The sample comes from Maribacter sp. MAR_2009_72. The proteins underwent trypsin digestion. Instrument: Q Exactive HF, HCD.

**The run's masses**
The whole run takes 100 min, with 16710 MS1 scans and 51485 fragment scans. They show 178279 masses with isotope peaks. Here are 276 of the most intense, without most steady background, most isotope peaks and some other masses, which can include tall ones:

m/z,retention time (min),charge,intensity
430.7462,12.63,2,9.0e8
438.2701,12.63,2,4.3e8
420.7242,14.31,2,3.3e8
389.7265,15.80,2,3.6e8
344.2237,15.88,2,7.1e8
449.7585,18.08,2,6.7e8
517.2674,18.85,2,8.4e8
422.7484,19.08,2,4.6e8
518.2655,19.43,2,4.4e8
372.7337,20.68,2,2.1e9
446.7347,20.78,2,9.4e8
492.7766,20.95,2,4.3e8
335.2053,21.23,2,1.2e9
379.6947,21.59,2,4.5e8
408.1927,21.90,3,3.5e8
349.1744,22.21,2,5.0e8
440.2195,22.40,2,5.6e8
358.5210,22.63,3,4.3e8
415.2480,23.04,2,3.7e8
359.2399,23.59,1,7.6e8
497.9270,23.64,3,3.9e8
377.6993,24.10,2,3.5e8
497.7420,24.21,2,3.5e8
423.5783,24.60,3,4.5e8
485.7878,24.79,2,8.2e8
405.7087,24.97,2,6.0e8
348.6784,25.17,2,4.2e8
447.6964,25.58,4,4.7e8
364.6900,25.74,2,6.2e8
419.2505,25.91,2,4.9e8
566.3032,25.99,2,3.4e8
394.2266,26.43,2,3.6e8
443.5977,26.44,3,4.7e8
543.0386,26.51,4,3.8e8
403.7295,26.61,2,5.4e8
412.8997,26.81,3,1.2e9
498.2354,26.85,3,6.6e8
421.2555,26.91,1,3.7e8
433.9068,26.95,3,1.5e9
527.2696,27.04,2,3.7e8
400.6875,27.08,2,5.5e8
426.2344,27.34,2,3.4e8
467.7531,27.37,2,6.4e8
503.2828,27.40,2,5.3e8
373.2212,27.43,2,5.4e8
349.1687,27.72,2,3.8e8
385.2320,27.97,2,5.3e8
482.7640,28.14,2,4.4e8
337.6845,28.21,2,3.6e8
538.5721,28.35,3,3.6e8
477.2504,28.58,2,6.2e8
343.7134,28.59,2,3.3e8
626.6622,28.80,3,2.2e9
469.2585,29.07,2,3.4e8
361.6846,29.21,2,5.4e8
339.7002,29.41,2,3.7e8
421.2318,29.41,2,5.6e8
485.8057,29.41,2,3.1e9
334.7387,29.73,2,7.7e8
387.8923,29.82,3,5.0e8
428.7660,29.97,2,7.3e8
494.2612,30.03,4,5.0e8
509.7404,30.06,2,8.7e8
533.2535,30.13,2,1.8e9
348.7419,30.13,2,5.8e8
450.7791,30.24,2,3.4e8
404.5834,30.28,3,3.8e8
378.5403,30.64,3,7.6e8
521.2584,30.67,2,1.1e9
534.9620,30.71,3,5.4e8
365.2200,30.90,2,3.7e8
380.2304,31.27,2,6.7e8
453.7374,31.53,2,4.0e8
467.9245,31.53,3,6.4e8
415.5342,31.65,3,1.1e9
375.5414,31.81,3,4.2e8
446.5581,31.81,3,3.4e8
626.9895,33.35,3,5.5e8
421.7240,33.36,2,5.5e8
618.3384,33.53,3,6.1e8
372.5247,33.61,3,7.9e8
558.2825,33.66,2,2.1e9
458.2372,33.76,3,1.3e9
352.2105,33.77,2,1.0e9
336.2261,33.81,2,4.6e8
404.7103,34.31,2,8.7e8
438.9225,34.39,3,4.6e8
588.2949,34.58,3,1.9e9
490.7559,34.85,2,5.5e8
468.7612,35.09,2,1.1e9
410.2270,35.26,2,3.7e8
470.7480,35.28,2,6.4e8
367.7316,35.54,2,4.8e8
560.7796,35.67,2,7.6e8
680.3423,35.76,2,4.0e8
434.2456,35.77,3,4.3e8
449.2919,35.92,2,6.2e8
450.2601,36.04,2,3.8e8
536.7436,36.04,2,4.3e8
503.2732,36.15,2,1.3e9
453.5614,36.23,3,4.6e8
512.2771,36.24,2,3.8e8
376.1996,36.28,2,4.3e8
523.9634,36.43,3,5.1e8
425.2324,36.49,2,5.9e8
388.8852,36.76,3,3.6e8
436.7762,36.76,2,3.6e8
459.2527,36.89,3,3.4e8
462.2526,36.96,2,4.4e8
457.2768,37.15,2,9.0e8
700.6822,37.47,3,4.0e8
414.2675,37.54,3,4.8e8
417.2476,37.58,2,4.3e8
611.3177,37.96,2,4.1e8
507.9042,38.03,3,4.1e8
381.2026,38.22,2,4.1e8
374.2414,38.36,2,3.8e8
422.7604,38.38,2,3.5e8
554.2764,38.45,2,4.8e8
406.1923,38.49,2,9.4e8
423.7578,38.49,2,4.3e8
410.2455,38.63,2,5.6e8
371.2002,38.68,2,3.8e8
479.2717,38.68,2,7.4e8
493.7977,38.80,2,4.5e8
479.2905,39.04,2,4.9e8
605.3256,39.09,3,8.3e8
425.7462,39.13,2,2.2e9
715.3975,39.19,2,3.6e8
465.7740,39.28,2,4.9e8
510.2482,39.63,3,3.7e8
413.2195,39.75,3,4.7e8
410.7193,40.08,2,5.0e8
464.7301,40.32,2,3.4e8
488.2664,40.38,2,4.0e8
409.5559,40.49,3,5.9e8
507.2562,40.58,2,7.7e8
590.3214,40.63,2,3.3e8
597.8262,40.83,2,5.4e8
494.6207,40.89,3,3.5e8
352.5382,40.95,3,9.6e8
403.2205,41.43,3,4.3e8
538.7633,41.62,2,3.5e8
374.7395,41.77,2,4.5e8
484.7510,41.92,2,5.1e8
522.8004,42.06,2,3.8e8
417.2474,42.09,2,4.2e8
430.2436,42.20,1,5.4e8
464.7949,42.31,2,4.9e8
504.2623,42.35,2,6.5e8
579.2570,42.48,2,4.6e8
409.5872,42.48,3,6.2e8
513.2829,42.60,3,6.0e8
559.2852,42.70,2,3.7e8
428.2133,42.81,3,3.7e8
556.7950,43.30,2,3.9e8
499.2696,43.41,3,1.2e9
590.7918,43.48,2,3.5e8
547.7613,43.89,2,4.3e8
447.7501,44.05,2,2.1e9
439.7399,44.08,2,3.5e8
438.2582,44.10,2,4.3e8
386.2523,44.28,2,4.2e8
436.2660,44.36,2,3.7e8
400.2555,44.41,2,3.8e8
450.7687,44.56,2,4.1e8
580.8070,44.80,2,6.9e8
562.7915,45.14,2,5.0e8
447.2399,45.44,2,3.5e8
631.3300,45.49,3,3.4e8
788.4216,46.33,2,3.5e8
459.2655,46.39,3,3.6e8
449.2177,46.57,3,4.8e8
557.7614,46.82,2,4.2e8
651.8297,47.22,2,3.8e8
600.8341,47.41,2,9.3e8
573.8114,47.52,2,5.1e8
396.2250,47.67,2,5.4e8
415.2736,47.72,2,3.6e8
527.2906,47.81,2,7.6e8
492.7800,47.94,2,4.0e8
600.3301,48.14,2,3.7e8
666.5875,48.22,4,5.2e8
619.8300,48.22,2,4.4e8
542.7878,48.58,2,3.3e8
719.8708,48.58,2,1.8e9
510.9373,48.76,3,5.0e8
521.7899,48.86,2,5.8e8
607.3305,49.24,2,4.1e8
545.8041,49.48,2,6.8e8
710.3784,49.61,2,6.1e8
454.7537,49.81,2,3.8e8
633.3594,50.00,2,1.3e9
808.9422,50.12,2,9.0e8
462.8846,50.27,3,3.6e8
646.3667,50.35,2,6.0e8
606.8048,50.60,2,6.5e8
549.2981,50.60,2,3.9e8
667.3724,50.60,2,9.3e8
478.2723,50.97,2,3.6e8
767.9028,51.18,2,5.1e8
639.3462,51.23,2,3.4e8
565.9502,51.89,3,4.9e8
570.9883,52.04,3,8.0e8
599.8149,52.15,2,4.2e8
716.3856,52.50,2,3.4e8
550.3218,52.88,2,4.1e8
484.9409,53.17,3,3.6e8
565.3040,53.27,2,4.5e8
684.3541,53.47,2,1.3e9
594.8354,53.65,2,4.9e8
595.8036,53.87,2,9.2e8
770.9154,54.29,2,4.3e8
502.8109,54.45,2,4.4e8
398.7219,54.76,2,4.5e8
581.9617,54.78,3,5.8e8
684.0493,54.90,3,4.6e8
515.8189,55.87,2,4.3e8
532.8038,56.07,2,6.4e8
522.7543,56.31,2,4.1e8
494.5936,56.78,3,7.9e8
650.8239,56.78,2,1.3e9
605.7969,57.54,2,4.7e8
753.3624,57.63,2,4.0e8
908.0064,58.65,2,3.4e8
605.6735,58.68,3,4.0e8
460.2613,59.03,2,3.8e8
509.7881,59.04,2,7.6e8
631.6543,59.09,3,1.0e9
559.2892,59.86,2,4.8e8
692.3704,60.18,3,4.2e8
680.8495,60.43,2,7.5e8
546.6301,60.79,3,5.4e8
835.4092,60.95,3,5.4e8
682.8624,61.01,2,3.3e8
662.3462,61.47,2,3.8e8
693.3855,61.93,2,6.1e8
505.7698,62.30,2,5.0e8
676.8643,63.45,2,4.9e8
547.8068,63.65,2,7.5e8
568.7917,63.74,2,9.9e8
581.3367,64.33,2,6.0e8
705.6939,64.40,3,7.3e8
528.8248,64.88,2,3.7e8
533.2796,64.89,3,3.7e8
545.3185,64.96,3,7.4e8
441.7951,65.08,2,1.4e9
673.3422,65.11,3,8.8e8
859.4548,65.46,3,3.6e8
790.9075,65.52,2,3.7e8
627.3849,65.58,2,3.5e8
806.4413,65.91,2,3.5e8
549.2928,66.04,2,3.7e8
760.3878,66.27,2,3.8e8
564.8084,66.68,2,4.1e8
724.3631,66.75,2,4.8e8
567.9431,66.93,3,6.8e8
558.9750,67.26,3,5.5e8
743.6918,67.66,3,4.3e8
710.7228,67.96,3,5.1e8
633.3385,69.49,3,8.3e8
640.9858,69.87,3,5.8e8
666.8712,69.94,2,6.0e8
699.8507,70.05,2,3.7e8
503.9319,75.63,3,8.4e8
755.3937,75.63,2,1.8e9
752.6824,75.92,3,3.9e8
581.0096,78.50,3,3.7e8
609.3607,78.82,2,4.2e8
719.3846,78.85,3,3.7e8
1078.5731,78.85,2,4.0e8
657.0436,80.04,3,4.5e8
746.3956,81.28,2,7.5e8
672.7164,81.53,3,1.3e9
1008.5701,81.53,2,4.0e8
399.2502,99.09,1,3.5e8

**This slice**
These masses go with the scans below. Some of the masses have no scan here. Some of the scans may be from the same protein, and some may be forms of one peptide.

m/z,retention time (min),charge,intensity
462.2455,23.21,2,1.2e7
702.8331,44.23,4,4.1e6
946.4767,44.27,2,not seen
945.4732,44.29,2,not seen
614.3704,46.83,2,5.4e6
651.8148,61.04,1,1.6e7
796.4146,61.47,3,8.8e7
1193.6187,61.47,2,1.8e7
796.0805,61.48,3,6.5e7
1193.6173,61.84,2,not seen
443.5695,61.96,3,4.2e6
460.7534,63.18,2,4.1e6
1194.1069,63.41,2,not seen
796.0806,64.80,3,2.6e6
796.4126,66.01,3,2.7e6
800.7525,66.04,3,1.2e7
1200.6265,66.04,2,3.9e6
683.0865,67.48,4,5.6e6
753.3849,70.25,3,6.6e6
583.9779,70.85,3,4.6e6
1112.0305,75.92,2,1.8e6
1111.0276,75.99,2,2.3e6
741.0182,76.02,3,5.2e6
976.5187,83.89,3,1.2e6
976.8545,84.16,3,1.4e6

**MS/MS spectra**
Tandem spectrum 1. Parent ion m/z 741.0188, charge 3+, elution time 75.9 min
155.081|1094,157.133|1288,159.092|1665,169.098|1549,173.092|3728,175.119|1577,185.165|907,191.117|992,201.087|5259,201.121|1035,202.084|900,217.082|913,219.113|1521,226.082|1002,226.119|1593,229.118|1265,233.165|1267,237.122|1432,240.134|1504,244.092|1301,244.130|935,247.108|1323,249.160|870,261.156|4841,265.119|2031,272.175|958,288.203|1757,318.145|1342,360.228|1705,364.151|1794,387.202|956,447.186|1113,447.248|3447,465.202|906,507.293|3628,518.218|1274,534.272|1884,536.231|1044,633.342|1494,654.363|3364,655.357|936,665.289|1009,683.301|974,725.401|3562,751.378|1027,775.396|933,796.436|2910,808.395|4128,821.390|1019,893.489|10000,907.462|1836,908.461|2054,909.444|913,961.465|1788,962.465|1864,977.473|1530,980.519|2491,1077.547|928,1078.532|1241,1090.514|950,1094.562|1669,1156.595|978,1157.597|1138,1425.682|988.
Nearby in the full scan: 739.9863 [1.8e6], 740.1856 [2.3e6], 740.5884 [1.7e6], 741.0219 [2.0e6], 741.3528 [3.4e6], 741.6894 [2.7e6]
Peak labels: y2+ +NK 261.156, y3+ +V 360.228, y4+ +F 507.293, y5+ +F 654.363, y6+ +A 725.401, y7+ +A 796.436, y8+ +P 893.489, y8++ 447.248, y9+ +S 980.519, y10+ +N 1094.562, b2+ +AE 201.087, b3+ +Y 364.151, b4+ +T 465.202, b5+ +A 536.231, b6+ +F 683.301, y2-NH3+ 244.130, y10-NH3+ 1077.547, b4-H2O+ 447.186, b6-H2O+ 665.289, a2+ 173.092, int(PA) 169.098, int(AF-CO) 191.117, int(NS) 202.084, int(SE) 217.082, int(AF) 219.113, int(EN-H2O) 226.082, int(LD) 229.118, int(YT-CO) 237.122, int(PAA) 240.134, int(EN) 244.092, int(YT-H2O) 247.108, int(YT) 265.119, int(PAAF) 387.202, int(PAAFF) 534.272, int(PAAFFV) 633.342
Sequence: AEYTAFLDSENSPAAFFVNK
Probability: 99%
Close rivals: none close

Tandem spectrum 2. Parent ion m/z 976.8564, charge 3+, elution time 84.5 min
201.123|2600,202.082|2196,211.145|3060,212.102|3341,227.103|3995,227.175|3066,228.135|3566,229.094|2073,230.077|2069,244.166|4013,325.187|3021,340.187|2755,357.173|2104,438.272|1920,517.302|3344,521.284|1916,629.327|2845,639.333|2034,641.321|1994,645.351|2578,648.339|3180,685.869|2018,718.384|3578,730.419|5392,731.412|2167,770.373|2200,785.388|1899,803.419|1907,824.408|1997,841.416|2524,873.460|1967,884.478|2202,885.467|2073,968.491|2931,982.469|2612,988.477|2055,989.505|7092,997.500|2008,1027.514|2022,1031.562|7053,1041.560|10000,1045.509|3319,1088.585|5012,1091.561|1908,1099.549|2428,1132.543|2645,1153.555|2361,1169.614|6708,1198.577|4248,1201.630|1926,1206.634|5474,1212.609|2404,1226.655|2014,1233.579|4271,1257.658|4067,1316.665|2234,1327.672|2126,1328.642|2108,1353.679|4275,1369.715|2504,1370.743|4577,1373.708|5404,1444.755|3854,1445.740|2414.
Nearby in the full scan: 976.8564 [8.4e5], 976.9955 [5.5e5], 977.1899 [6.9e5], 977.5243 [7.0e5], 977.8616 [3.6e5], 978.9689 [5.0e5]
Peak labels: y4+ 517.302, y5+ +M 648.339, y8+ +NNL 989.505, y9+ +V 1088.585, y11+ +DL 1316.665, y12+ +G 1373.708, y13+ +A 1444.755, b6+ 730.419, b8+ +PG 884.478, b9+ +F 1031.562, b11+ +PE 1257.658, b11++ 629.327, b12+ +I 1370.743, b12++ 685.869, int(PEI) 340.187
Sequence: KPIYDIPGFPEILAGDLVNNLMEQIK via the M+1 peak
Probability: 90%
Close rivals: none close

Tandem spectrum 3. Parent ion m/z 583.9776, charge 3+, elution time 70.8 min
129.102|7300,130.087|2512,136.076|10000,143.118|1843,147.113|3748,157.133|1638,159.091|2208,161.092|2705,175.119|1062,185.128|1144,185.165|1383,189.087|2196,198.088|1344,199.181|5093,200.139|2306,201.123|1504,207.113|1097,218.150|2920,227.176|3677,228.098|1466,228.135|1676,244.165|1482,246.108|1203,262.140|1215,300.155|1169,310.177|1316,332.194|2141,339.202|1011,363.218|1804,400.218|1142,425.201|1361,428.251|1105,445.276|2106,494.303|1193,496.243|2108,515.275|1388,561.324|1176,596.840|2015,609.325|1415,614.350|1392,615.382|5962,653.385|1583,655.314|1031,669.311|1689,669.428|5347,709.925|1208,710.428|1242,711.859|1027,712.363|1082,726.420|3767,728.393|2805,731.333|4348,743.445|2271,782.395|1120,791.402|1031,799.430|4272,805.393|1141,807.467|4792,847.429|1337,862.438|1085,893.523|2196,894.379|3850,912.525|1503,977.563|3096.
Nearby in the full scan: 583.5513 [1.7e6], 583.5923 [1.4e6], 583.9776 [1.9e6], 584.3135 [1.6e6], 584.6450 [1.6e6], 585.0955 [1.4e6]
Peak labels: y1+ +K 147.113, y2+ +A 218.150, y3+ +N 332.194, y4+ +L 445.276, y6+ +GL 615.382, y7+ +Q 743.445, b6+ 731.333, y1-H2O+ 129.102, y1-NH3+ 130.087, y2-H2O+ 200.139, y2-NH3+ 201.123, y4-NH3+ 428.251, y7-NH3+ 726.420, y11-H2O++ 609.325, imm(Y) 136.076, imm(W) 159.091
Sequence: KEAWSEYLQGLLNAK
Probability: 99%
Close rivals: none close
Likely interfering peptide: KIADSVNAILLADISHPAGLIAK/4 at m/z 583.34, with b6+ 614.350, y7+ 669.428, b7+ 728.393, b8+ 799.430, y9+ 893.523

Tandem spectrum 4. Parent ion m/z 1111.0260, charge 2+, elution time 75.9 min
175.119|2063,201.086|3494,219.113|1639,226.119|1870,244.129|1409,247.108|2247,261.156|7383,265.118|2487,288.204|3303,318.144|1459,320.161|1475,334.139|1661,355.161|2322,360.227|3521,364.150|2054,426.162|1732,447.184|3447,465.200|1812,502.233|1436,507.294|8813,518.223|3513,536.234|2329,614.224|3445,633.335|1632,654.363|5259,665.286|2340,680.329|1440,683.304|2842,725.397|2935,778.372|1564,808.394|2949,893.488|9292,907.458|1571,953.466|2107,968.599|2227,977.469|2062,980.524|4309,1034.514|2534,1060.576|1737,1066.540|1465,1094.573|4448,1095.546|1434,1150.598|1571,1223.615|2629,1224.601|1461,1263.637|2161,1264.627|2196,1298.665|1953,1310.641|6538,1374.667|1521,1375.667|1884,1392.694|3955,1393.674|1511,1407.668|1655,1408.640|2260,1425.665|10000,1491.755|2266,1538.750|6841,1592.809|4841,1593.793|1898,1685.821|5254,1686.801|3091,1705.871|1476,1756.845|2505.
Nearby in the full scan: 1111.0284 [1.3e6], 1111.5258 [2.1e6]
The same neutral mass as scan 1, in a different charge state and at about the same time. The peaks in common include scan 1's y2+, y3+, y4+, y5+, y6+, y8+, y9+ and y10+.
Peak labels: y2+ +NK 261.156, y3+ +V 360.227, y4+ +F 507.294, y5+ +F 654.363, y6+ +A 725.397, y8+ +PA 893.488, y9+ +S 980.524, y10+ +N 1094.573, y11+ +E 1223.615, y12+ +S 1310.641, y13+ +D 1425.665, y14+ +L 1538.750, y15+ +F 1685.821, y16+ +A 1756.845, b2+ +AE 201.086, b3+ +Y 364.150, b4+ +T 465.200, b5+ +A 536.234, b6+ +F 683.304, y2-NH3+ 244.129, y13-H2O+ 1407.668, y13-NH3+ 1408.640, b4-H2O+ 447.184, b5-H2O+ 518.223, b6-H2O+ 665.286, b7-H2O+ 778.372, int(AF) 219.113, int(YT-H2O) 247.108, int(YT) 265.118, int(TAF) 320.161, int(PAAFFV) 633.335
Sequence: AEYTAFLDSENSPAAFFVNK
Probability: 99%
Close rivals: none close

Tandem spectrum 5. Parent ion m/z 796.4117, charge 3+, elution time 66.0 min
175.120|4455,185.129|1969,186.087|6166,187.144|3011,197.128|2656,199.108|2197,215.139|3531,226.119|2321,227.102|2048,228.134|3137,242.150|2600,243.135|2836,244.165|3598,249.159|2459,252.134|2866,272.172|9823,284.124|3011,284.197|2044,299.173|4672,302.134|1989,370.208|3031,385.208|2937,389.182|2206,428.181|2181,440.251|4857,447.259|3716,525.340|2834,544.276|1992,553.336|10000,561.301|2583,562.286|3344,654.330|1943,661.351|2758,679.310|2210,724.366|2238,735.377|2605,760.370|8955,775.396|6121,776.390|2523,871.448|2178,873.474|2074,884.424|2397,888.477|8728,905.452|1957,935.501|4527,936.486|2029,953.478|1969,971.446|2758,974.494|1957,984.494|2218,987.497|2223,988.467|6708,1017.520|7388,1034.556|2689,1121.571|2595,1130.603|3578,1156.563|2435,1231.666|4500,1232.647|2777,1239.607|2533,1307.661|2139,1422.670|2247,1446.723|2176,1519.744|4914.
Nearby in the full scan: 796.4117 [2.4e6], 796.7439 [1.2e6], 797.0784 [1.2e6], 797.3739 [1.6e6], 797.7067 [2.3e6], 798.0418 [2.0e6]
Peak labels: y5+ 562.286, y6+ +V 661.351, y7+ +N 775.396, y8+ +L 888.477, y9+ +E 1017.520, y10+ +I 1130.603, b3+ +LGI 284.197, b4+ +Y 447.259, b5+ +N 561.301, b9+ 988.467, b11+ +PA 1156.563, y8-NH3+ 871.448, y17-NH3++ 905.452, b5-NH3+ 544.276, b9-NH3+ 971.446, b12-H2O+ 1239.607
Sequence: LGIYNPN[Deamidated]TNPATIELNVDNSVK
Probability: 45%
Close rivals: LGIYNPNTN[Deamidated]PATIELNVDNSVK (40%)
Too few site-determining ions to place the modification firmly.

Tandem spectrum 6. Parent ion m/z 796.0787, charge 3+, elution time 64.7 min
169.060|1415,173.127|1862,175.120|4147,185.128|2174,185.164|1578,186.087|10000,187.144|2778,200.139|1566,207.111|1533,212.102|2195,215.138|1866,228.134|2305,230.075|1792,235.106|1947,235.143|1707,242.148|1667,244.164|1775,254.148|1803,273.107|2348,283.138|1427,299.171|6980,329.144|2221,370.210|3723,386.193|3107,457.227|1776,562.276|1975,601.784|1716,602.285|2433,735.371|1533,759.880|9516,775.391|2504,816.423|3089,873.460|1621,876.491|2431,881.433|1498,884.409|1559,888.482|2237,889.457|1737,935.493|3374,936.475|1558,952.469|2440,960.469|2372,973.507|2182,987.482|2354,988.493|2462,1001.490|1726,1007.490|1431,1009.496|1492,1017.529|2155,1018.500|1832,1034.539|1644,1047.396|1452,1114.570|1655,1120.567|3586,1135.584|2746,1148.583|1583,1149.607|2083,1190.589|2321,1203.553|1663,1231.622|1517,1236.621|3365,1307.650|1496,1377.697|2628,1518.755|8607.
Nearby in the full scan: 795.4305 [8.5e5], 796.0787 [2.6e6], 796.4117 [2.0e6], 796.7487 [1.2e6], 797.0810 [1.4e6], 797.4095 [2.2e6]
Peak labels: y5+ 562.276, y7+ +NV 775.391, y8+ +L 888.482, y9+ +E 1017.529, b8+ 873.460, b9+ +N 987.482, b9+ 13C 988.493
Sequence: LGIYNPNTNPATIELNVDNSVK
Probability: 90%
Close rivals: none close

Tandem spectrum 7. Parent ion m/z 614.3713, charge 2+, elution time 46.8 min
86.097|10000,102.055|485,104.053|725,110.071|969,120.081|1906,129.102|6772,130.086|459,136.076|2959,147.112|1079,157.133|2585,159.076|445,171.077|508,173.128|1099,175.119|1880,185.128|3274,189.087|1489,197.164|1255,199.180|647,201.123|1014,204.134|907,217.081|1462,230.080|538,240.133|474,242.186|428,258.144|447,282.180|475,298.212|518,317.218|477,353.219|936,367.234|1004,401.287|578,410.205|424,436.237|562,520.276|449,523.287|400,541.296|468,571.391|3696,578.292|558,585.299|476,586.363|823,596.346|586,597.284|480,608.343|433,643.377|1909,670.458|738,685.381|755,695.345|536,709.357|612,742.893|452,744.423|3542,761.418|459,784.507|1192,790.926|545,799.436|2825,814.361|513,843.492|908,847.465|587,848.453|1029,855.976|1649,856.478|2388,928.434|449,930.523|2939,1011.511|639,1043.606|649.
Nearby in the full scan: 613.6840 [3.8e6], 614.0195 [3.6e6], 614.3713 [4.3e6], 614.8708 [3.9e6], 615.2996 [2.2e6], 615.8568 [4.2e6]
Peak labels: y1+ +K 147.112, y2+ +G 204.134, y3+ +I 317.218, y7+ 643.377, y8+ +T 744.423, y9+ +V 843.492, y10+ +S 930.523, y11+ +I 1043.606, b2+ +AL 185.128, b3+ +I 298.212, y1-H2O+ 129.102, y1-NH3+ 130.086, b4-H2O+ 367.234, a2+ 157.133, int(VTG-H2O) 240.133, int(VTG) 258.144, imm(L/I) 86.097
Sequence: ALISVTGPTAIGK
Probability: 99%
Close rivals: none close
Likely interfering peptide: KILDRGEAGDNVGILLR/3 at m/z 613.69, with y1+ 175.119, b2+ 242.186, y3+ 401.287, y5+ 571.391, y6+ 670.458, y7+ 784.507

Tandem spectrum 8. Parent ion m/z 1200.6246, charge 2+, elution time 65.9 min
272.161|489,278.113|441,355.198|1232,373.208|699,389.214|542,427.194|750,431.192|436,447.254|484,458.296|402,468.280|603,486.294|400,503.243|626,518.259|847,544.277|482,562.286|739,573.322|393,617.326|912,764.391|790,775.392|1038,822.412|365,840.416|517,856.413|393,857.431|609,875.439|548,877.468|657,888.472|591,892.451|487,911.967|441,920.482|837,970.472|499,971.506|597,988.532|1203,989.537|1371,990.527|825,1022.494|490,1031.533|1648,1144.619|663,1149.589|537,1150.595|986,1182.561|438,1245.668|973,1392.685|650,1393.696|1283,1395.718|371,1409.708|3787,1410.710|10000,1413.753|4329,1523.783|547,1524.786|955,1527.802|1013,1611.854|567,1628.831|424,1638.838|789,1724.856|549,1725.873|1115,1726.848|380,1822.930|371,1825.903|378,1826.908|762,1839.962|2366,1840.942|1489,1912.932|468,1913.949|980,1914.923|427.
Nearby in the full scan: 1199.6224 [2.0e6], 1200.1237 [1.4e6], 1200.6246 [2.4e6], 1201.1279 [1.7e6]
Against scan 6, this peptide measures about 14.02 Da heavier. Shared peaks include that scan's y5+, y7+ and y8+. Shifted by that mass: that scan's y9+ to 1031.533.
Peak labels: y5+ 562.286, y7+ +NV 775.392, y8+ +L 888.472, y9+ +E[Methyl] 1031.533, y10+ +I 1144.619, y11+ +T 1245.668, y13+ +PA 1413.753, y14+ +N 1527.802, y14++ 764.391, y15+ +T 1628.831, y17+ +PN 1839.962, y17++ 920.482, b4+ 447.254, y15-NH3+ 1611.854, y16-H2O+ 1724.856, y16-NH3+ 1725.873, y17-NH3+ 1822.930, y17-NH3++ 911.967, b5-NH3+ 544.277, b8-NH3+ 856.413, b9-NH3+ 970.472, int(NPNT) 427.194
Sequence: LGIYNPNTNPATIE[Methyl]LNVDNSVK
Probability: 90%
Close rivals: none close

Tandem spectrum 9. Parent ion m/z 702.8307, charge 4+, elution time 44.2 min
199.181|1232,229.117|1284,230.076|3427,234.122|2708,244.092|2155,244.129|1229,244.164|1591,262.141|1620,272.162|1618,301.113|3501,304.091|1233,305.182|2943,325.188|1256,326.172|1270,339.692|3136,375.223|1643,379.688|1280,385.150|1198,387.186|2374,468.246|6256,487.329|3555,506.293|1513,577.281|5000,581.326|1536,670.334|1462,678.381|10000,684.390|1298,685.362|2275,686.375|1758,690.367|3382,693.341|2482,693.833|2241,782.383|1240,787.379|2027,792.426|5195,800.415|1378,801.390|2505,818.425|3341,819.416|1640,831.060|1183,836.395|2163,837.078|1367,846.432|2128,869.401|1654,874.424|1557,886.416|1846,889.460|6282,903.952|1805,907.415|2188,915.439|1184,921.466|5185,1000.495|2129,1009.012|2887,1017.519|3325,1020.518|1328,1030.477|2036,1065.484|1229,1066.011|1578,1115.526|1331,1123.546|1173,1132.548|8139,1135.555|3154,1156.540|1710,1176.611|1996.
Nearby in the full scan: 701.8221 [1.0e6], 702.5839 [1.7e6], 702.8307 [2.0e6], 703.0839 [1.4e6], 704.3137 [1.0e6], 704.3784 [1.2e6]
Peak labels: y3+ +GTK 305.182, y4+ +Y 468.246, y5+ +I 581.326, y6+ +P 678.381, y6++ 339.692, y7+ +N 792.426, y8+ +E 921.466, y10+ +DV 1135.555, y14++ 782.383, y15++ +K 846.432, y16++ +D 903.952, y18++ +PI 1009.012, y20++ +DN 1123.546, b3+ +ADN 301.113, y18-NH3++ 1000.495, int(NPI) 325.188, int(PID) 326.172
Sequence: ADNFN[Deamidated]DNPIDKDKGQDVENPIYGTK
Probability: 45%
Close rivals: ADNFNDNPIDKDKGQDVENPIYGTK via the M+1 peak (35%)
Either deamidation, or the instrument picked a heavier isotope.

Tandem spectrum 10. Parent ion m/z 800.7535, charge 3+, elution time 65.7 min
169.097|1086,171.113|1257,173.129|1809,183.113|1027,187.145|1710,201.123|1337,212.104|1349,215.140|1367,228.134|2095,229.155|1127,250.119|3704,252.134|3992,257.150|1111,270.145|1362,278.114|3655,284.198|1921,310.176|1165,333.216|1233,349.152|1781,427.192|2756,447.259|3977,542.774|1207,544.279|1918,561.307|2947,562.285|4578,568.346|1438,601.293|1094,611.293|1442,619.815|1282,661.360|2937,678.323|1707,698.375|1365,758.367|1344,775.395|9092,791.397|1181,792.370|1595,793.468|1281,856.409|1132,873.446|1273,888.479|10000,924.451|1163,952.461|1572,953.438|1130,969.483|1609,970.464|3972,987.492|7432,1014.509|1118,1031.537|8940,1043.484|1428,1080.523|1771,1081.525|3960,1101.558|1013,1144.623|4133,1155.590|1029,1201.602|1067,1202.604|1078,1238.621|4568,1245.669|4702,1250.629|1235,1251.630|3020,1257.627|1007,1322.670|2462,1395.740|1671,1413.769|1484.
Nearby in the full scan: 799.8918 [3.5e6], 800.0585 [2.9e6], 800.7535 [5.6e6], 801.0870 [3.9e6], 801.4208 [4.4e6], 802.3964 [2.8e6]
The same neutral mass as scan 8, at another charge and at about the same time. Recurring here: scan 8's b4+, y5+, y7+, y8+, y9+, y10+, y11+ and y13+.
Peak labels: y3+ +SVK 333.216, y5+ +DN 562.285, y6+ +V 661.360, y7+ +N 775.395, y8+ +L 888.479, y9+ +E[Methyl] 1031.537, y10+ +I 1144.623, y11+ +T 1245.669, y13+ +PA 1413.769, b2+ +LG 171.113, b3+ +I 284.198, b4+ +Y 447.259, b5+ +N 561.307, b8+ +PNT 873.446, b9+ +N 987.492, b11+ +PA 1155.590, y2-NH3+ 229.155, y7-NH3+ 758.367, y9-NH3+ 1014.509, y13-H2O+ 1395.740, y13-H2O++ 698.375, b5-NH3+ 544.279, b9-H2O+ 969.483, b9-NH3+ 970.464, b12-H2O+ 1238.621, int(PA) 169.097, int(TI-CO) 187.145, int(NP) 212.104, int(TI) 215.140, int(LN) 228.134, int(YN-CO) 250.119, int(PAT-H2O) 252.134, int(IE[Methyl]) 257.150, int(PAT) 270.145, int(YN) 278.114, int(NPNT) 427.192
Sequence: LGIYNPNTNPATIE[Methyl]LNVDNSVK
Probability: 90%
Close rivals: none close

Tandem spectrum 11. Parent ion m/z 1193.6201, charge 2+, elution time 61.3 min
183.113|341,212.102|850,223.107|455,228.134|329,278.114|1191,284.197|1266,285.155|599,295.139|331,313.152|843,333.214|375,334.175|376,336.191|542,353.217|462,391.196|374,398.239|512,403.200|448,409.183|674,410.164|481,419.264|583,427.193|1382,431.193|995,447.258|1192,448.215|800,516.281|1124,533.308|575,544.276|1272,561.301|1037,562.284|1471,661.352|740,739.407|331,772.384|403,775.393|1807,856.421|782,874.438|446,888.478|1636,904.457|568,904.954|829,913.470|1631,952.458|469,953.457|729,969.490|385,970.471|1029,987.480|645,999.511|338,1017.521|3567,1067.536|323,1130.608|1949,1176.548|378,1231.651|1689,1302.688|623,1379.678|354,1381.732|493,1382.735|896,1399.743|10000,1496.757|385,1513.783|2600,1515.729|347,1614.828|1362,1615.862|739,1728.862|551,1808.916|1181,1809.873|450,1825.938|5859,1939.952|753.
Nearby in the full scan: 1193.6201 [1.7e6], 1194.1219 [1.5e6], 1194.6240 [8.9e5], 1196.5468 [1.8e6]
The same neutral mass as scan 6, in a different charge state, but 3 min earlier. The peaks in common include scan 6's b9+, y5+, y7+, y8+ and y9+.
Peak labels: y3+ +SVK 333.214, y5+ +DN 562.284, y6+ +V 661.352, y7+ +N 775.393, y8+ +L 888.478, y9+ +E 1017.521, y10+ +I 1130.608, y11+ +T 1231.651, y12+ +A 1302.688, y13+ +P 1399.743, y14+ +N 1513.783, y15+ +T 1614.828, y16+ +N 1728.862, y17+ +P 1825.938, y17++ 913.470, y18++ +N 970.471, b3+ +LGI 284.197, b4+ +Y 447.258, b5+ +N 561.301, b7+ +PN 772.384, b9+ +TN 987.480, b18+ 1939.952, y9-H2O+ 999.511, y13-H2O+ 1381.732, y13-NH3+ 1382.735, y14-NH3+ 1496.757, y17-NH3+ 1808.916, y17-H2O++ 904.457, y17-NH3++ 904.954, b5-NH3+ 544.276, b8-NH3+ 856.421, b9-H2O+ 969.490, a4+ 419.264, a5+ 533.308, int(NP) 212.102, int(LN) 228.134, int(YN) 278.114, int(PNT-H2O) 295.139, int(PNT) 313.152, int(GIY) 334.175, int(IYN) 391.196, int(NPNT) 427.193, int(GIYN) 448.215
Sequence: LGIYNPNTNPATIELNVDNSVK
Probability: 99%
Close rivals: none close

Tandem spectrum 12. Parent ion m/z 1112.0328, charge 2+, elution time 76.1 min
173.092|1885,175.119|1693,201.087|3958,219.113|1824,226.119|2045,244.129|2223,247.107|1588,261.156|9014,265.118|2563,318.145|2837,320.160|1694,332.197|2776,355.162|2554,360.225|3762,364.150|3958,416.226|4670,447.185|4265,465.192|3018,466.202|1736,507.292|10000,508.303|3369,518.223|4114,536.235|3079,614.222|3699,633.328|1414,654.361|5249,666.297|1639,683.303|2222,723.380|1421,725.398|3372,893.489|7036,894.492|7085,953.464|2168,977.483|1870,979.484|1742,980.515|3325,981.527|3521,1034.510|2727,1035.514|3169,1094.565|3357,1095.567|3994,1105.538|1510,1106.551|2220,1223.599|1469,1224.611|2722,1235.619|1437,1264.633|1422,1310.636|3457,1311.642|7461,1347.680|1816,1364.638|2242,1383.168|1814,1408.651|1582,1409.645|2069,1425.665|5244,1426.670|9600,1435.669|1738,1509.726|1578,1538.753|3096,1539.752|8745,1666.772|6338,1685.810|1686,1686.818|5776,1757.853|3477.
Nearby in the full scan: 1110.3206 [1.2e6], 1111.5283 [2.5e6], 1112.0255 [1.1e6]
Peak labels: y2+ +NK 261.156, y3+ +V 360.225, y4+ +F 507.292, y5+ +F 654.361, y6+ +A 725.398, y8+ +PA 893.489, y9+ +S 980.515, y10+ +N 1094.565, y11+ +E 1223.599, y12+ +S 1310.636, y13+ +D 1425.665, y14+ +L 1538.753, y15+ +F 1685.810, b2+ +AE 201.087, b3+ +Y 364.150, b5+ +TA 536.235, b6+ +F 683.303, y2-NH3+ 244.129, y13-NH3+ 1408.651, b4-H2O+ 447.185, b5-H2O+ 518.223, a2+ 173.092, int(AF) 219.113, int(YT-H2O) 247.107, int(YT) 265.118, int(TAF) 320.160, int(AFL) 332.197, y8+ 13C 894.492, y9+ 13C 981.527, y10+ 13C 1095.567, y11+ 13C 1224.611, y12+ 13C 1311.642, y13-NH3+ 13C 1409.645, y13+ 13C 1426.670, y14+ 13C 1539.752, y15+ 13C 1686.818
Sequence: AEYTAFLDSENSPAAFFVNK via the M+2 peak
Probability: 99%
Close rivals: none close

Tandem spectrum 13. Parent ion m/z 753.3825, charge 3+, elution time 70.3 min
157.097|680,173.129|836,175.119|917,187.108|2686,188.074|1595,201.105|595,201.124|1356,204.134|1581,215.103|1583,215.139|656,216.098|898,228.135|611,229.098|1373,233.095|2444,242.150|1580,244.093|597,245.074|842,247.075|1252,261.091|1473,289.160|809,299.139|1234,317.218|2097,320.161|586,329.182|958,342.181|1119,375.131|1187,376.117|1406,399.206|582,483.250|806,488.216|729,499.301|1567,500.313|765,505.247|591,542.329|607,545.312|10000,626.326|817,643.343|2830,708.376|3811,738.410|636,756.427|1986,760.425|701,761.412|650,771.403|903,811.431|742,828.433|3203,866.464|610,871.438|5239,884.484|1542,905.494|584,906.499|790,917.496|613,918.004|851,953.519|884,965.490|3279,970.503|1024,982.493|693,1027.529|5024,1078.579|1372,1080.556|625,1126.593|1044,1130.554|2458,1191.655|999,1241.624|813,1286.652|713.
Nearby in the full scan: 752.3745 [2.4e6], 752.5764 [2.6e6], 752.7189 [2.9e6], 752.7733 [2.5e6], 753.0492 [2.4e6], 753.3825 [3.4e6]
Peak labels: y2+ +GK 204.134, y3+ +L 317.218, y5+ +PM 545.312, y6+ +Y 708.376, y7+ +Y 871.438, y8+ +V 970.503, y9+ +G 1027.529, y10+ +V 1126.593, y11+ +D 1241.624, b6+ 643.343, b7+ +L 756.427, b8+ +Q 884.484, b10+ +MD 1130.554, b12+ +VG 1286.652, y2-NH3+ 187.108, b7-H2O+ 738.410, int(VG) 157.097, int(DV) 215.103, int(TN) 216.098, int(NL) 228.135, int(LQ) 242.150, int(MD) 247.075, int(GVY) 320.161, int(TNL) 329.182, int(QMD) 375.131, int(PMLG) 399.206, int(LQMD) 488.216, int(YPML) 505.247
Sequence: ADKTNLLQMDVGVYYPMLGK via the M+2 peak
Probability: 99%
Close rivals: none close

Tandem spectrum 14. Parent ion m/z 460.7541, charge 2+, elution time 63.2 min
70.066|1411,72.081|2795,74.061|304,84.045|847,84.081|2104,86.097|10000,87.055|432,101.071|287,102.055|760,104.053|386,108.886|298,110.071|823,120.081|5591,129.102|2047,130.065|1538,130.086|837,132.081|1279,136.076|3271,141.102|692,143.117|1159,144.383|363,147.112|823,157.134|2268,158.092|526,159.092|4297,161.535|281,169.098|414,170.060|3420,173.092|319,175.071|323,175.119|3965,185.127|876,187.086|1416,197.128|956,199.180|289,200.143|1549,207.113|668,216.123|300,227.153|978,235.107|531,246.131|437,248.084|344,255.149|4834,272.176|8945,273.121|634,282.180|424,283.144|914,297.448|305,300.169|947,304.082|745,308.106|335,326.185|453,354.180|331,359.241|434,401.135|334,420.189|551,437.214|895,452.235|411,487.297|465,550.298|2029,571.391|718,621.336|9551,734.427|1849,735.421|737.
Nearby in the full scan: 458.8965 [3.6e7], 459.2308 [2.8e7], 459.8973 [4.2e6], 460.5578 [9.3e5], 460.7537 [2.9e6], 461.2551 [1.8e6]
Peak labels: y1+ +R 175.119, y4+ +EFV 550.298, y5+ +A 621.336, y6+ +L 734.427, b2+ +WL 300.169, y1-NH3+ 158.092, a2+ 272.176, parent-NH3++ 452.235, int(LA-CO) 157.134, int(LA) 185.127, imm(V) 72.081, imm(E-H2O) 84.045, imm(L/I) 86.097, imm(E) 102.055, imm(F) 120.081, imm(W) 159.092
Sequence: WLAEFVR
Probability: 70%
Close rivals: none close
Protein: Uncharacterized protein (CJ263_08400, A0A223V4L4, Maribacter cobaltidurans), if the peptide is right

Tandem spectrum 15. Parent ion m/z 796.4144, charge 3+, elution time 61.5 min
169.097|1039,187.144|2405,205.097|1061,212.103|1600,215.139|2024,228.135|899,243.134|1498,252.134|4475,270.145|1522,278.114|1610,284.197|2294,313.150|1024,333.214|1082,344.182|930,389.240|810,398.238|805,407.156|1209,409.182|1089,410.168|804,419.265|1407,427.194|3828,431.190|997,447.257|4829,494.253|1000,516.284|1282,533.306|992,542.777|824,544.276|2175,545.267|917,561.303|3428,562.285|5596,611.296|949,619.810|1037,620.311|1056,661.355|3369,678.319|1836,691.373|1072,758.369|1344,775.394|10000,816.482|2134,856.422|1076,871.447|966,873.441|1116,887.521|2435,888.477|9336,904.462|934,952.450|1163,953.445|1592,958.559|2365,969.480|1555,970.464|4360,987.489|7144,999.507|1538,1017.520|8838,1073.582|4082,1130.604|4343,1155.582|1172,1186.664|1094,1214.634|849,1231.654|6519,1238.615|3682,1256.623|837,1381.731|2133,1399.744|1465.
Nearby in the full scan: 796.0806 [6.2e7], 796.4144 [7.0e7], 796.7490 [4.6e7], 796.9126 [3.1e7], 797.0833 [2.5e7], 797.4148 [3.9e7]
Peak labels: y3+ +SVK 333.214, y5+ +DN 562.285, y6+ +V 661.355, y7+ +N 775.394, y8+ +L 888.477, y9+ +E 1017.520, y10+ +I 1130.604, y11+ +T 1231.654, y13+ +PA 1399.744, b3+ +LGI 284.197, b4+ +Y 447.257, b5+ +N 561.303, b8+ +PNT 873.441, b9+ +N 987.489, b11+ +PA 1155.582, b12+ +T 1256.623, y7-NH3+ 758.369, y8-NH3+ 871.447, y9-H2O+ 999.507, y11-NH3+ 1214.634, y13-H2O+ 1381.731, y13-H2O++ 691.373, y17-H2O++ 904.462, b5-NH3+ 544.276, b8-NH3+ 856.422, b9-H2O+ 969.480, b9-NH3+ 970.464, b12-H2O+ 1238.615, a4+ 419.265, a5+ 533.306, int(PA) 169.097, int(TI-CO) 187.144, int(NP) 212.103, int(TI) 215.139, int(LN) 228.135, int(IE) 243.134, int(PAT-H2O) 252.134, int(PAT) 270.145, int(YN) 278.114, int(PNT) 313.150, int(TIE) 344.182, int(NPNT) 427.194
Sequence: LGIYNPNTNPATIELNVDNSVK via the M+1 peak
Probability: 99%
Close rivals: none close

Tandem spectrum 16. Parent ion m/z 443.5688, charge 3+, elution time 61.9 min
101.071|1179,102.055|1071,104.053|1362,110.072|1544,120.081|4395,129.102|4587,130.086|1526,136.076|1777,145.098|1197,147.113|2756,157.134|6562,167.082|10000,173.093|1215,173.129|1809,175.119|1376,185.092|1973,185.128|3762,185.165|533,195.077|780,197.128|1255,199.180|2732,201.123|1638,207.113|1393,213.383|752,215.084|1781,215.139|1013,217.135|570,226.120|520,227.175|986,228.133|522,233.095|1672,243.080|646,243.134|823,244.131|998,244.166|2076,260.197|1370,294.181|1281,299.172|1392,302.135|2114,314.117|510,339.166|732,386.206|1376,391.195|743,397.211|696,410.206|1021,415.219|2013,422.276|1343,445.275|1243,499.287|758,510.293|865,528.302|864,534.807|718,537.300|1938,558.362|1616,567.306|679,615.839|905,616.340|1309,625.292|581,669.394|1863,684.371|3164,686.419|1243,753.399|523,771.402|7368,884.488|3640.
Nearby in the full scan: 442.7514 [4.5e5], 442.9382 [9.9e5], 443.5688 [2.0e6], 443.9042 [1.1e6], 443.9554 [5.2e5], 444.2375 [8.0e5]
Peak labels: y1+ +K 147.113, y2+ +F 294.181, y3+ +K 422.276, y4+ +D 537.300, y5+ +F 684.371, y6+ +S 771.402, y6++ 386.206, y7+ +L 884.488, y8++ +L 499.287, y9++ +A 534.807, y1-H2O+ 129.102, y1-NH3+ 130.086, y6-H2O+ 753.399, b2-H2O+ 243.080, b3-H2O+ 314.117, a1+ 102.055, a2+ 233.095, int(FDK) 391.195, imm(M) 104.053, imm(F) 120.081
Sequence: EMALLSFDKFK
Probability: 99%
Close rivals: none close

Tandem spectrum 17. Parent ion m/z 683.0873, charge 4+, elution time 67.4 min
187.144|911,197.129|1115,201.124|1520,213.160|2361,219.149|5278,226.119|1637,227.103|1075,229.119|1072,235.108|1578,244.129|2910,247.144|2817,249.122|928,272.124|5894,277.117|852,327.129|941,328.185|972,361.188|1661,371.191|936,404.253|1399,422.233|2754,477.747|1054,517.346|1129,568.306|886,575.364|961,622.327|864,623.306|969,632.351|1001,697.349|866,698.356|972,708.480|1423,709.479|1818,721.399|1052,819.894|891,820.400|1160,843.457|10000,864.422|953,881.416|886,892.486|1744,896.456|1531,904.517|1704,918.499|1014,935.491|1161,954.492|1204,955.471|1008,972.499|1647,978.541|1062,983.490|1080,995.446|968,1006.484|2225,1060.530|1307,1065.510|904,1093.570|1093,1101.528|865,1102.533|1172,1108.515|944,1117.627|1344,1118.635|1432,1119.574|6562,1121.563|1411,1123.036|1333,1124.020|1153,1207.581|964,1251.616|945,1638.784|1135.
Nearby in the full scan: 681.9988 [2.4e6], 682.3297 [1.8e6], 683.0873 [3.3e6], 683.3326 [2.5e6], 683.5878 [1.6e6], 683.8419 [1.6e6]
Peak labels: y3+ +KEK 404.253, y5+ +DL 632.351, y7+ +PN 843.457, y7++ 422.233, y8+ +E 972.499, y9+ +F 1119.574, y14+ 1638.784, y14++ 819.894, y18++ 1065.510, y19++ +D 1123.036, b3+ +DGV 272.124, b4+ +V 371.191, y8-H2O+ 954.492, y8-NH3+ 955.471, y8-H2O++ 477.747, y9-NH3+ 1102.533, a3+ 244.129, int(LD-CO) 201.124, int(VL) 213.160, int(PAG) 226.119, int(EP) 227.103, int(LD) 229.119, int(FT) 249.122, int(FE) 277.117, int(PND) 327.129, int(VLD) 328.185, int(PNDLK) 568.306, int(PNDLKE) 697.349, int(PNDLKE) 13C 698.356, y14++ 13C 820.400
Sequence: DGVVLDFTDKPAGYMFEPNDLKEK via the M+1 peak
Probability: 90%
Close rivals: none close

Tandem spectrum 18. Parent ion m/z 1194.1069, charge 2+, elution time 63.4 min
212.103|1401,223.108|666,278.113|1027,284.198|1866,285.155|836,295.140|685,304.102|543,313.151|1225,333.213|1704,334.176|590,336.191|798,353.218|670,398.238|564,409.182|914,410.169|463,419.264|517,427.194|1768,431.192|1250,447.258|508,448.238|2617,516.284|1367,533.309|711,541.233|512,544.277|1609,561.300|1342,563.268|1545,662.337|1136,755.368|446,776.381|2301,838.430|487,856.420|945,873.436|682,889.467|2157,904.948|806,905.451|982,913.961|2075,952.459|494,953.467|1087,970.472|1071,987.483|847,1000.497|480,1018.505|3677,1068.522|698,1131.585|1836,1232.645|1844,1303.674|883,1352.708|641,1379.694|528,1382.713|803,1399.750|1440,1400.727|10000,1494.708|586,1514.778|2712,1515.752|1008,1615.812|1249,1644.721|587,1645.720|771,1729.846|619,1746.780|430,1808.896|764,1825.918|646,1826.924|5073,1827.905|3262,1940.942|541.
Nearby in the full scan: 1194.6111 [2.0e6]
Compared with scan 11, the neutral mass is about 0.97 Da heavier. Shared peaks include scan 11's b3+, b4+, b5+, b9+ and y3+. Moved by the same mass: that scan's y5+ to 563.268, y6+ to 662.337, y7+ to 776.381, y8+ to 889.467, y9+ to 1018.505.
Peak labels: y3+ +SVK 333.213, y4+ +N[Deamidated] 448.238, y5+ +D 563.268, y6+ +V 662.337, y7+ +N 776.381, y8+ +L 889.467, y9+ +E 1018.505, y10+ +I 1131.585, y11+ +T 1232.645, y12+ +A 1303.674, y13+ +P 1400.727, y14+ +N 1514.778, y15+ +T 1615.812, y16+ +N 1729.846, y17+ +P 1826.924, y17++ 913.961, y18+ +N 1940.942, b3+ +LGI 284.198, b4+ +Y 447.258, b5+ +N 561.300, b8+ +PNT 873.436, b9+ +N 987.483, y9-H2O+ 1000.497, y13-H2O+ 1382.713, y17-H2O+ 1808.896, y17-H2O++ 904.948, y17-NH3++ 905.451, b5-NH3+ 544.277, b7-NH3+ 755.368, b8-NH3+ 856.420, b9-NH3+ 970.472, b13-NH3+ 1352.708, a4+ 419.264, a5+ 533.309, int(NP) 212.103, int(YN) 278.113, int(PNT-H2O) 295.140, int(PNT) 313.151, int(GIY) 334.176, int(NPNT) 427.194
Sequence: LGIYNPNTNPATIELNVDN[Deamidated]SVK
Probability: 99%
Close rivals: none close

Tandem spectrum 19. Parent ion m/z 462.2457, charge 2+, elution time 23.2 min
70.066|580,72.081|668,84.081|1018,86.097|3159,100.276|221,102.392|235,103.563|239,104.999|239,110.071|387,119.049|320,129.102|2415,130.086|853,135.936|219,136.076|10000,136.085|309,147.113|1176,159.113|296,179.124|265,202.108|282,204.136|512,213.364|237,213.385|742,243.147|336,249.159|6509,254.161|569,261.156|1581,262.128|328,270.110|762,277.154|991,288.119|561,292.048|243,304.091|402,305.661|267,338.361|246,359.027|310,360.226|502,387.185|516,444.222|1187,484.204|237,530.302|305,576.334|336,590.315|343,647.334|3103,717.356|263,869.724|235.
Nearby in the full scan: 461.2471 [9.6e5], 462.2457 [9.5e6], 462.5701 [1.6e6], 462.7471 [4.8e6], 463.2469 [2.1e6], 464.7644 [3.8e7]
Peak labels: y1+ +K 147.113, y2+ +N 261.156, y3+ +V 360.226, y5+ +TE 590.315, y6+ +G 647.334, b2+ +YL 277.154, y1-H2O+ 129.102, y1-NH3+ 130.086, y2-H2O+ 243.147, a2+ 249.159, int(GTE-H2O) 270.110, int(GTE) 288.119, int(GTEV) 387.185, imm(V) 72.081, imm(K-NH3) 84.081, imm(L/I) 86.097, imm(Y) 136.076
Sequence: YLGTEVNK
Probability: 98%
Close rivals: none close

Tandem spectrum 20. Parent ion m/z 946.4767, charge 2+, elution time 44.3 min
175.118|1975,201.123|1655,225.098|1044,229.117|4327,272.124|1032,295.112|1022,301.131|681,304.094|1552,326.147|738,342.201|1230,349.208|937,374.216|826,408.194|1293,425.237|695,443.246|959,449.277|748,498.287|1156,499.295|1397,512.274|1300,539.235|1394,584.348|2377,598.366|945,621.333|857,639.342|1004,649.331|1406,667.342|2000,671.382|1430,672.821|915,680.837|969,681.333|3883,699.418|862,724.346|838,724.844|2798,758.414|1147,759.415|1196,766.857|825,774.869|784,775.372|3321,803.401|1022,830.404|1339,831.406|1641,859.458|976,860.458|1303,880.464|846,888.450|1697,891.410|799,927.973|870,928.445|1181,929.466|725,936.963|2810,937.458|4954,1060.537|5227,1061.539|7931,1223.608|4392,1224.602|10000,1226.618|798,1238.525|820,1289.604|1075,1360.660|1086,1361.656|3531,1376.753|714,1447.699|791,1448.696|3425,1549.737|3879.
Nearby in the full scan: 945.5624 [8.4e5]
Peak labels: y1+ +R 175.118, y3+ +AQ 374.216, y5+ +PL 584.348, y6+ +S 671.382, y7+ +S 758.414, y8+ +T 859.458, y10+ +NS 1060.537, y11+ +Y 1223.608, y12+ +H 1360.660, y12++ 680.837, y13+ +S 1447.699, y13++ 724.346, y14++ +T 774.869, y15++ +I 831.406, b2+ +DL 229.117, b3+ +I 342.201, b4+ +T 443.246, b6+ +SH 667.342, b7+ +Y 830.404, y9-NH3+ 929.466, b4-H2O+ 425.237, b5-H2O+ 512.274, b6-H2O+ 649.331, a2+ 201.123, a6+ 639.342, parent-NH3++ 936.963, int(SSP) 272.124, int(TSH) 326.147, y12++ 13C 681.333, y13++ 13C 724.844, y7+ 13C 759.415, y14++ 13C 775.372, y8+ 13C 860.458, parent-NH3++ 13C 937.458, y10+ 13C 1061.539, y11+ 13C 1224.602, y12+ 13C 1361.656, y13+ 13C 1448.696
Sequence: DLITSHYNSTSSPLAQR via the M+2 peak
Probability: 99%
Close rivals: none close

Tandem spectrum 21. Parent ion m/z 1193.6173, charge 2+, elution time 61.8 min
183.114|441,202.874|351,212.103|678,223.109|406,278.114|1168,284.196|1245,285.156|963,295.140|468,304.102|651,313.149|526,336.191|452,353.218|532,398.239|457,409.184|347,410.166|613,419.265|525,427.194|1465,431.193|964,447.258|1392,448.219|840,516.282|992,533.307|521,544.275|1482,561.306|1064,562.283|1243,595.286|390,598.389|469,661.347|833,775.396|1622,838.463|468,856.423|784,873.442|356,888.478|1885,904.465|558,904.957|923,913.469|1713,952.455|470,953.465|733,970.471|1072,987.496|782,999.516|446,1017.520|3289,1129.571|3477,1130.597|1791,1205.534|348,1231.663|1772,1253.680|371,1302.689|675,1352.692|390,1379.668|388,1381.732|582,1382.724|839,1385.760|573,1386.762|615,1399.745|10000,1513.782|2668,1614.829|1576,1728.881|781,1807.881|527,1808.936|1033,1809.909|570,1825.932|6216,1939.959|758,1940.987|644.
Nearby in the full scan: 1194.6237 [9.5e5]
The same precursor as scan 11. Recurring here: that scan's y12+, y13+, y14+, y15+, y16+, y17+, y17++ and y18++.
Peak labels: y5+ 562.283, y6+ +V 661.347, y7+ +N 775.396, y8+ +L 888.478, y9+ +E 1017.520, y10+ +I 1130.597, y11+ +T 1231.663, y12+ +A 1302.689, y13+ +P 1399.745, y14+ +N 1513.782, y15+ +T 1614.829, y16+ +N 1728.881, y17+ +P 1825.932, y17++ 913.469, y18++ +N 970.471, b3+ +LGI 284.196, b4+ +Y 447.258, b5+ +N 561.306, b8+ +PNT 873.442, b9+ +N 987.496, b18+ 1939.959, y9-H2O+ 999.516, y13-H2O+ 1381.732, y13-NH3+ 1382.724, y17-H2O++ 904.465, y17-NH3++ 904.957, b5-NH3+ 544.275, b8-NH3+ 856.423, b13-NH3+ 1352.692, a4+ 419.265, a5+ 533.307, int(NP) 212.103, int(YN) 278.114, int(PNT-H2O) 295.140, int(PNT) 313.149, int(NPNT) 427.194, int(GIYN) 448.219, int(PNTNPA) 595.286
Sequence: LGIYNPNTNPATIELNVDNSVK
Probability: 99%
Close rivals: none close

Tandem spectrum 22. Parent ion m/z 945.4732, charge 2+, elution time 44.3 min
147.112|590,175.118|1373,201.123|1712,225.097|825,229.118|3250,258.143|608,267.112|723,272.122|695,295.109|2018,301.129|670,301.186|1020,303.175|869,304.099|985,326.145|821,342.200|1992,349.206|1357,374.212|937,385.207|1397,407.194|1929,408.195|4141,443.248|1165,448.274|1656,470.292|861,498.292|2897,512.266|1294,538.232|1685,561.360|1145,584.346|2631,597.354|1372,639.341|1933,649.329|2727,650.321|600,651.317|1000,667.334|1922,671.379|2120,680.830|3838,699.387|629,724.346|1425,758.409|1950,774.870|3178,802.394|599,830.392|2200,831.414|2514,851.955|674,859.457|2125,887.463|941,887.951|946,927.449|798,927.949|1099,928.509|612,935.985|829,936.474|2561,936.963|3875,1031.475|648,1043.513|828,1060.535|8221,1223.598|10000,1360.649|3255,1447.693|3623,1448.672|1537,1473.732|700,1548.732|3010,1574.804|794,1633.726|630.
Peak labels: y1+ +R 175.118, y2+ +Q 303.175, y3+ +A 374.212, y5+ +PL 584.346, y6+ +S 671.379, y7+ +S 758.409, y8+ +T 859.457, y10+ +NS 1060.535, y11+ +Y 1223.598, y12+ +H 1360.649, y12++ 680.830, y13+ +S 1447.693, y13++ 724.346, y14+ +T 1548.732, y14++ 774.870, y15++ +I 831.414, y16++ +L 887.951, b2+ +DL 229.118, b3+ +I 342.200, b4+ +T 443.248, b6+ +SH 667.334, b7+ +Y 830.392, b9+ +NS 1031.475, y10-NH3+ 1043.513, b5-H2O+ 512.266, b6-H2O+ 649.329, a2+ 201.123, a6+ 639.341, parent-NH3++ 936.963, int(SH) 225.097, int(SSP) 272.122, int(HY) 301.129, int(TSH) 326.145, int(SSPL) 385.207
Sequence: DLITSHYNSTSSPLAQR
Probability: 99%
Close rivals: none close

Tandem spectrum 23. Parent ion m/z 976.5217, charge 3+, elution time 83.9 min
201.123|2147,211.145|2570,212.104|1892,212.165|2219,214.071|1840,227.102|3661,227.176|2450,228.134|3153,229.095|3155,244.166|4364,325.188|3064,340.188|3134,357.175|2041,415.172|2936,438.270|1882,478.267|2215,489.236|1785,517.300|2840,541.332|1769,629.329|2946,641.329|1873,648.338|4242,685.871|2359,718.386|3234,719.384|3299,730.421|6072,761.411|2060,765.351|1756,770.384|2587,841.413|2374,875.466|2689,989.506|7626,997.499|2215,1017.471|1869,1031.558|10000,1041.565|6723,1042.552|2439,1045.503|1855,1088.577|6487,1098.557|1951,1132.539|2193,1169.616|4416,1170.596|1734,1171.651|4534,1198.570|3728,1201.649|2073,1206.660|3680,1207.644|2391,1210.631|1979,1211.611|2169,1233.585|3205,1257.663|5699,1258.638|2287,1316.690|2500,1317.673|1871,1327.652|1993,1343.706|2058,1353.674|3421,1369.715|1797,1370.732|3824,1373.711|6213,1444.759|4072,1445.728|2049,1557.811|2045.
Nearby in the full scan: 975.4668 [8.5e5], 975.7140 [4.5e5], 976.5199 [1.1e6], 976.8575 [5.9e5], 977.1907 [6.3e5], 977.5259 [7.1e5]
Peak labels: y4+ 517.300, y5+ +M 648.338, y6+ +L 761.411, y7+ +N 875.466, y8+ +N 989.506, y9+ +V 1088.577, y10+ +L 1201.649, y11+ +D 1316.690, y12+ +G 1373.711, y13+ +A 1444.759, y14+ +L 1557.811, b6+ 730.421, b9+ +PGF 1031.558, b11+ +PE 1257.663, b11++ 629.329, b12+ +I 1370.732, b12++ 685.871, y19-NH3++ 1042.552, int(PEI) 340.188, int(LAGD) 357.175, int(PIYD) 489.236, int(PGFPEI) 641.329
Sequence: KPIYDIPGFPEILAGDLVNNLMEQIK
Probability: 99%
Close rivals: none close

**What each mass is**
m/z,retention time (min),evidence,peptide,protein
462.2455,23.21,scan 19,YLGTEVNK,-
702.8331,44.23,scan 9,ADNFN[Deamidated]DNPIDKDKGQDVENPIYGTK (uncertain),-
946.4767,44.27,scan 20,DLITSHYNSTSSPLAQR via the M+2 peak,-
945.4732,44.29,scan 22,DLITSHYNSTSSPLAQR,-
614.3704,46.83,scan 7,ALISVTGPTAIGK,-
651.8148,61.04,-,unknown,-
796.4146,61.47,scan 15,LGIYNPNTNPATIELNVDNSVK via the M+1 peak,-
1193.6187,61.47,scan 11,LGIYNPNTNPATIELNVDNSVK,-
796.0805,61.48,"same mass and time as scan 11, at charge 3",LGIYNPNTNPATIELNVDNSVK,-
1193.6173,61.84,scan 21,LGIYNPNTNPATIELNVDNSVK,-
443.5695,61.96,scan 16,EMALLSFDKFK,-
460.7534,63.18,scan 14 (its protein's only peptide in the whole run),WLAEFVR (uncertain),"Uncharacterized protein (A0A223V4L4), if the peptide is right (rests on one peptide)"
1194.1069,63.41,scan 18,LGIYNPNTNPATIELNVDN[Deamidated]SVK,-
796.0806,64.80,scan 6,LGIYNPNTNPATIELNVDNSVK,-
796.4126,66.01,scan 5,LGIYNPN[Deamidated]TNPATIELNVDNSVK (site uncertain),-
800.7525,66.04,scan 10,LGIYNPNTNPATIE[Methyl]LNVDNSVK,-
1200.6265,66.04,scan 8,LGIYNPNTNPATIE[Methyl]LNVDNSVK,-
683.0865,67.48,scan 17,DGVVLDFTDKPAGYMFEPNDLKEK via the M+1 peak,-
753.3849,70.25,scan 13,ADKTNLLQMDVGVYYPMLGK via the M+2 peak,-
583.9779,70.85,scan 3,KEAWSEYLQGLLNAK,-
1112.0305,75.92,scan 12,AEYTAFLDSENSPAAFFVNK via the M+2 peak,-
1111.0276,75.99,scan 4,AEYTAFLDSENSPAAFFVNK,-
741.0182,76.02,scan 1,AEYTAFLDSENSPAAFFVNK,-
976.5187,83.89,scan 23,KPIYDIPGFPEILAGDLVNNLMEQIK,-
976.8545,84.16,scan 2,KPIYDIPGFPEILAGDLVNNLMEQIK via the M+1 peak,-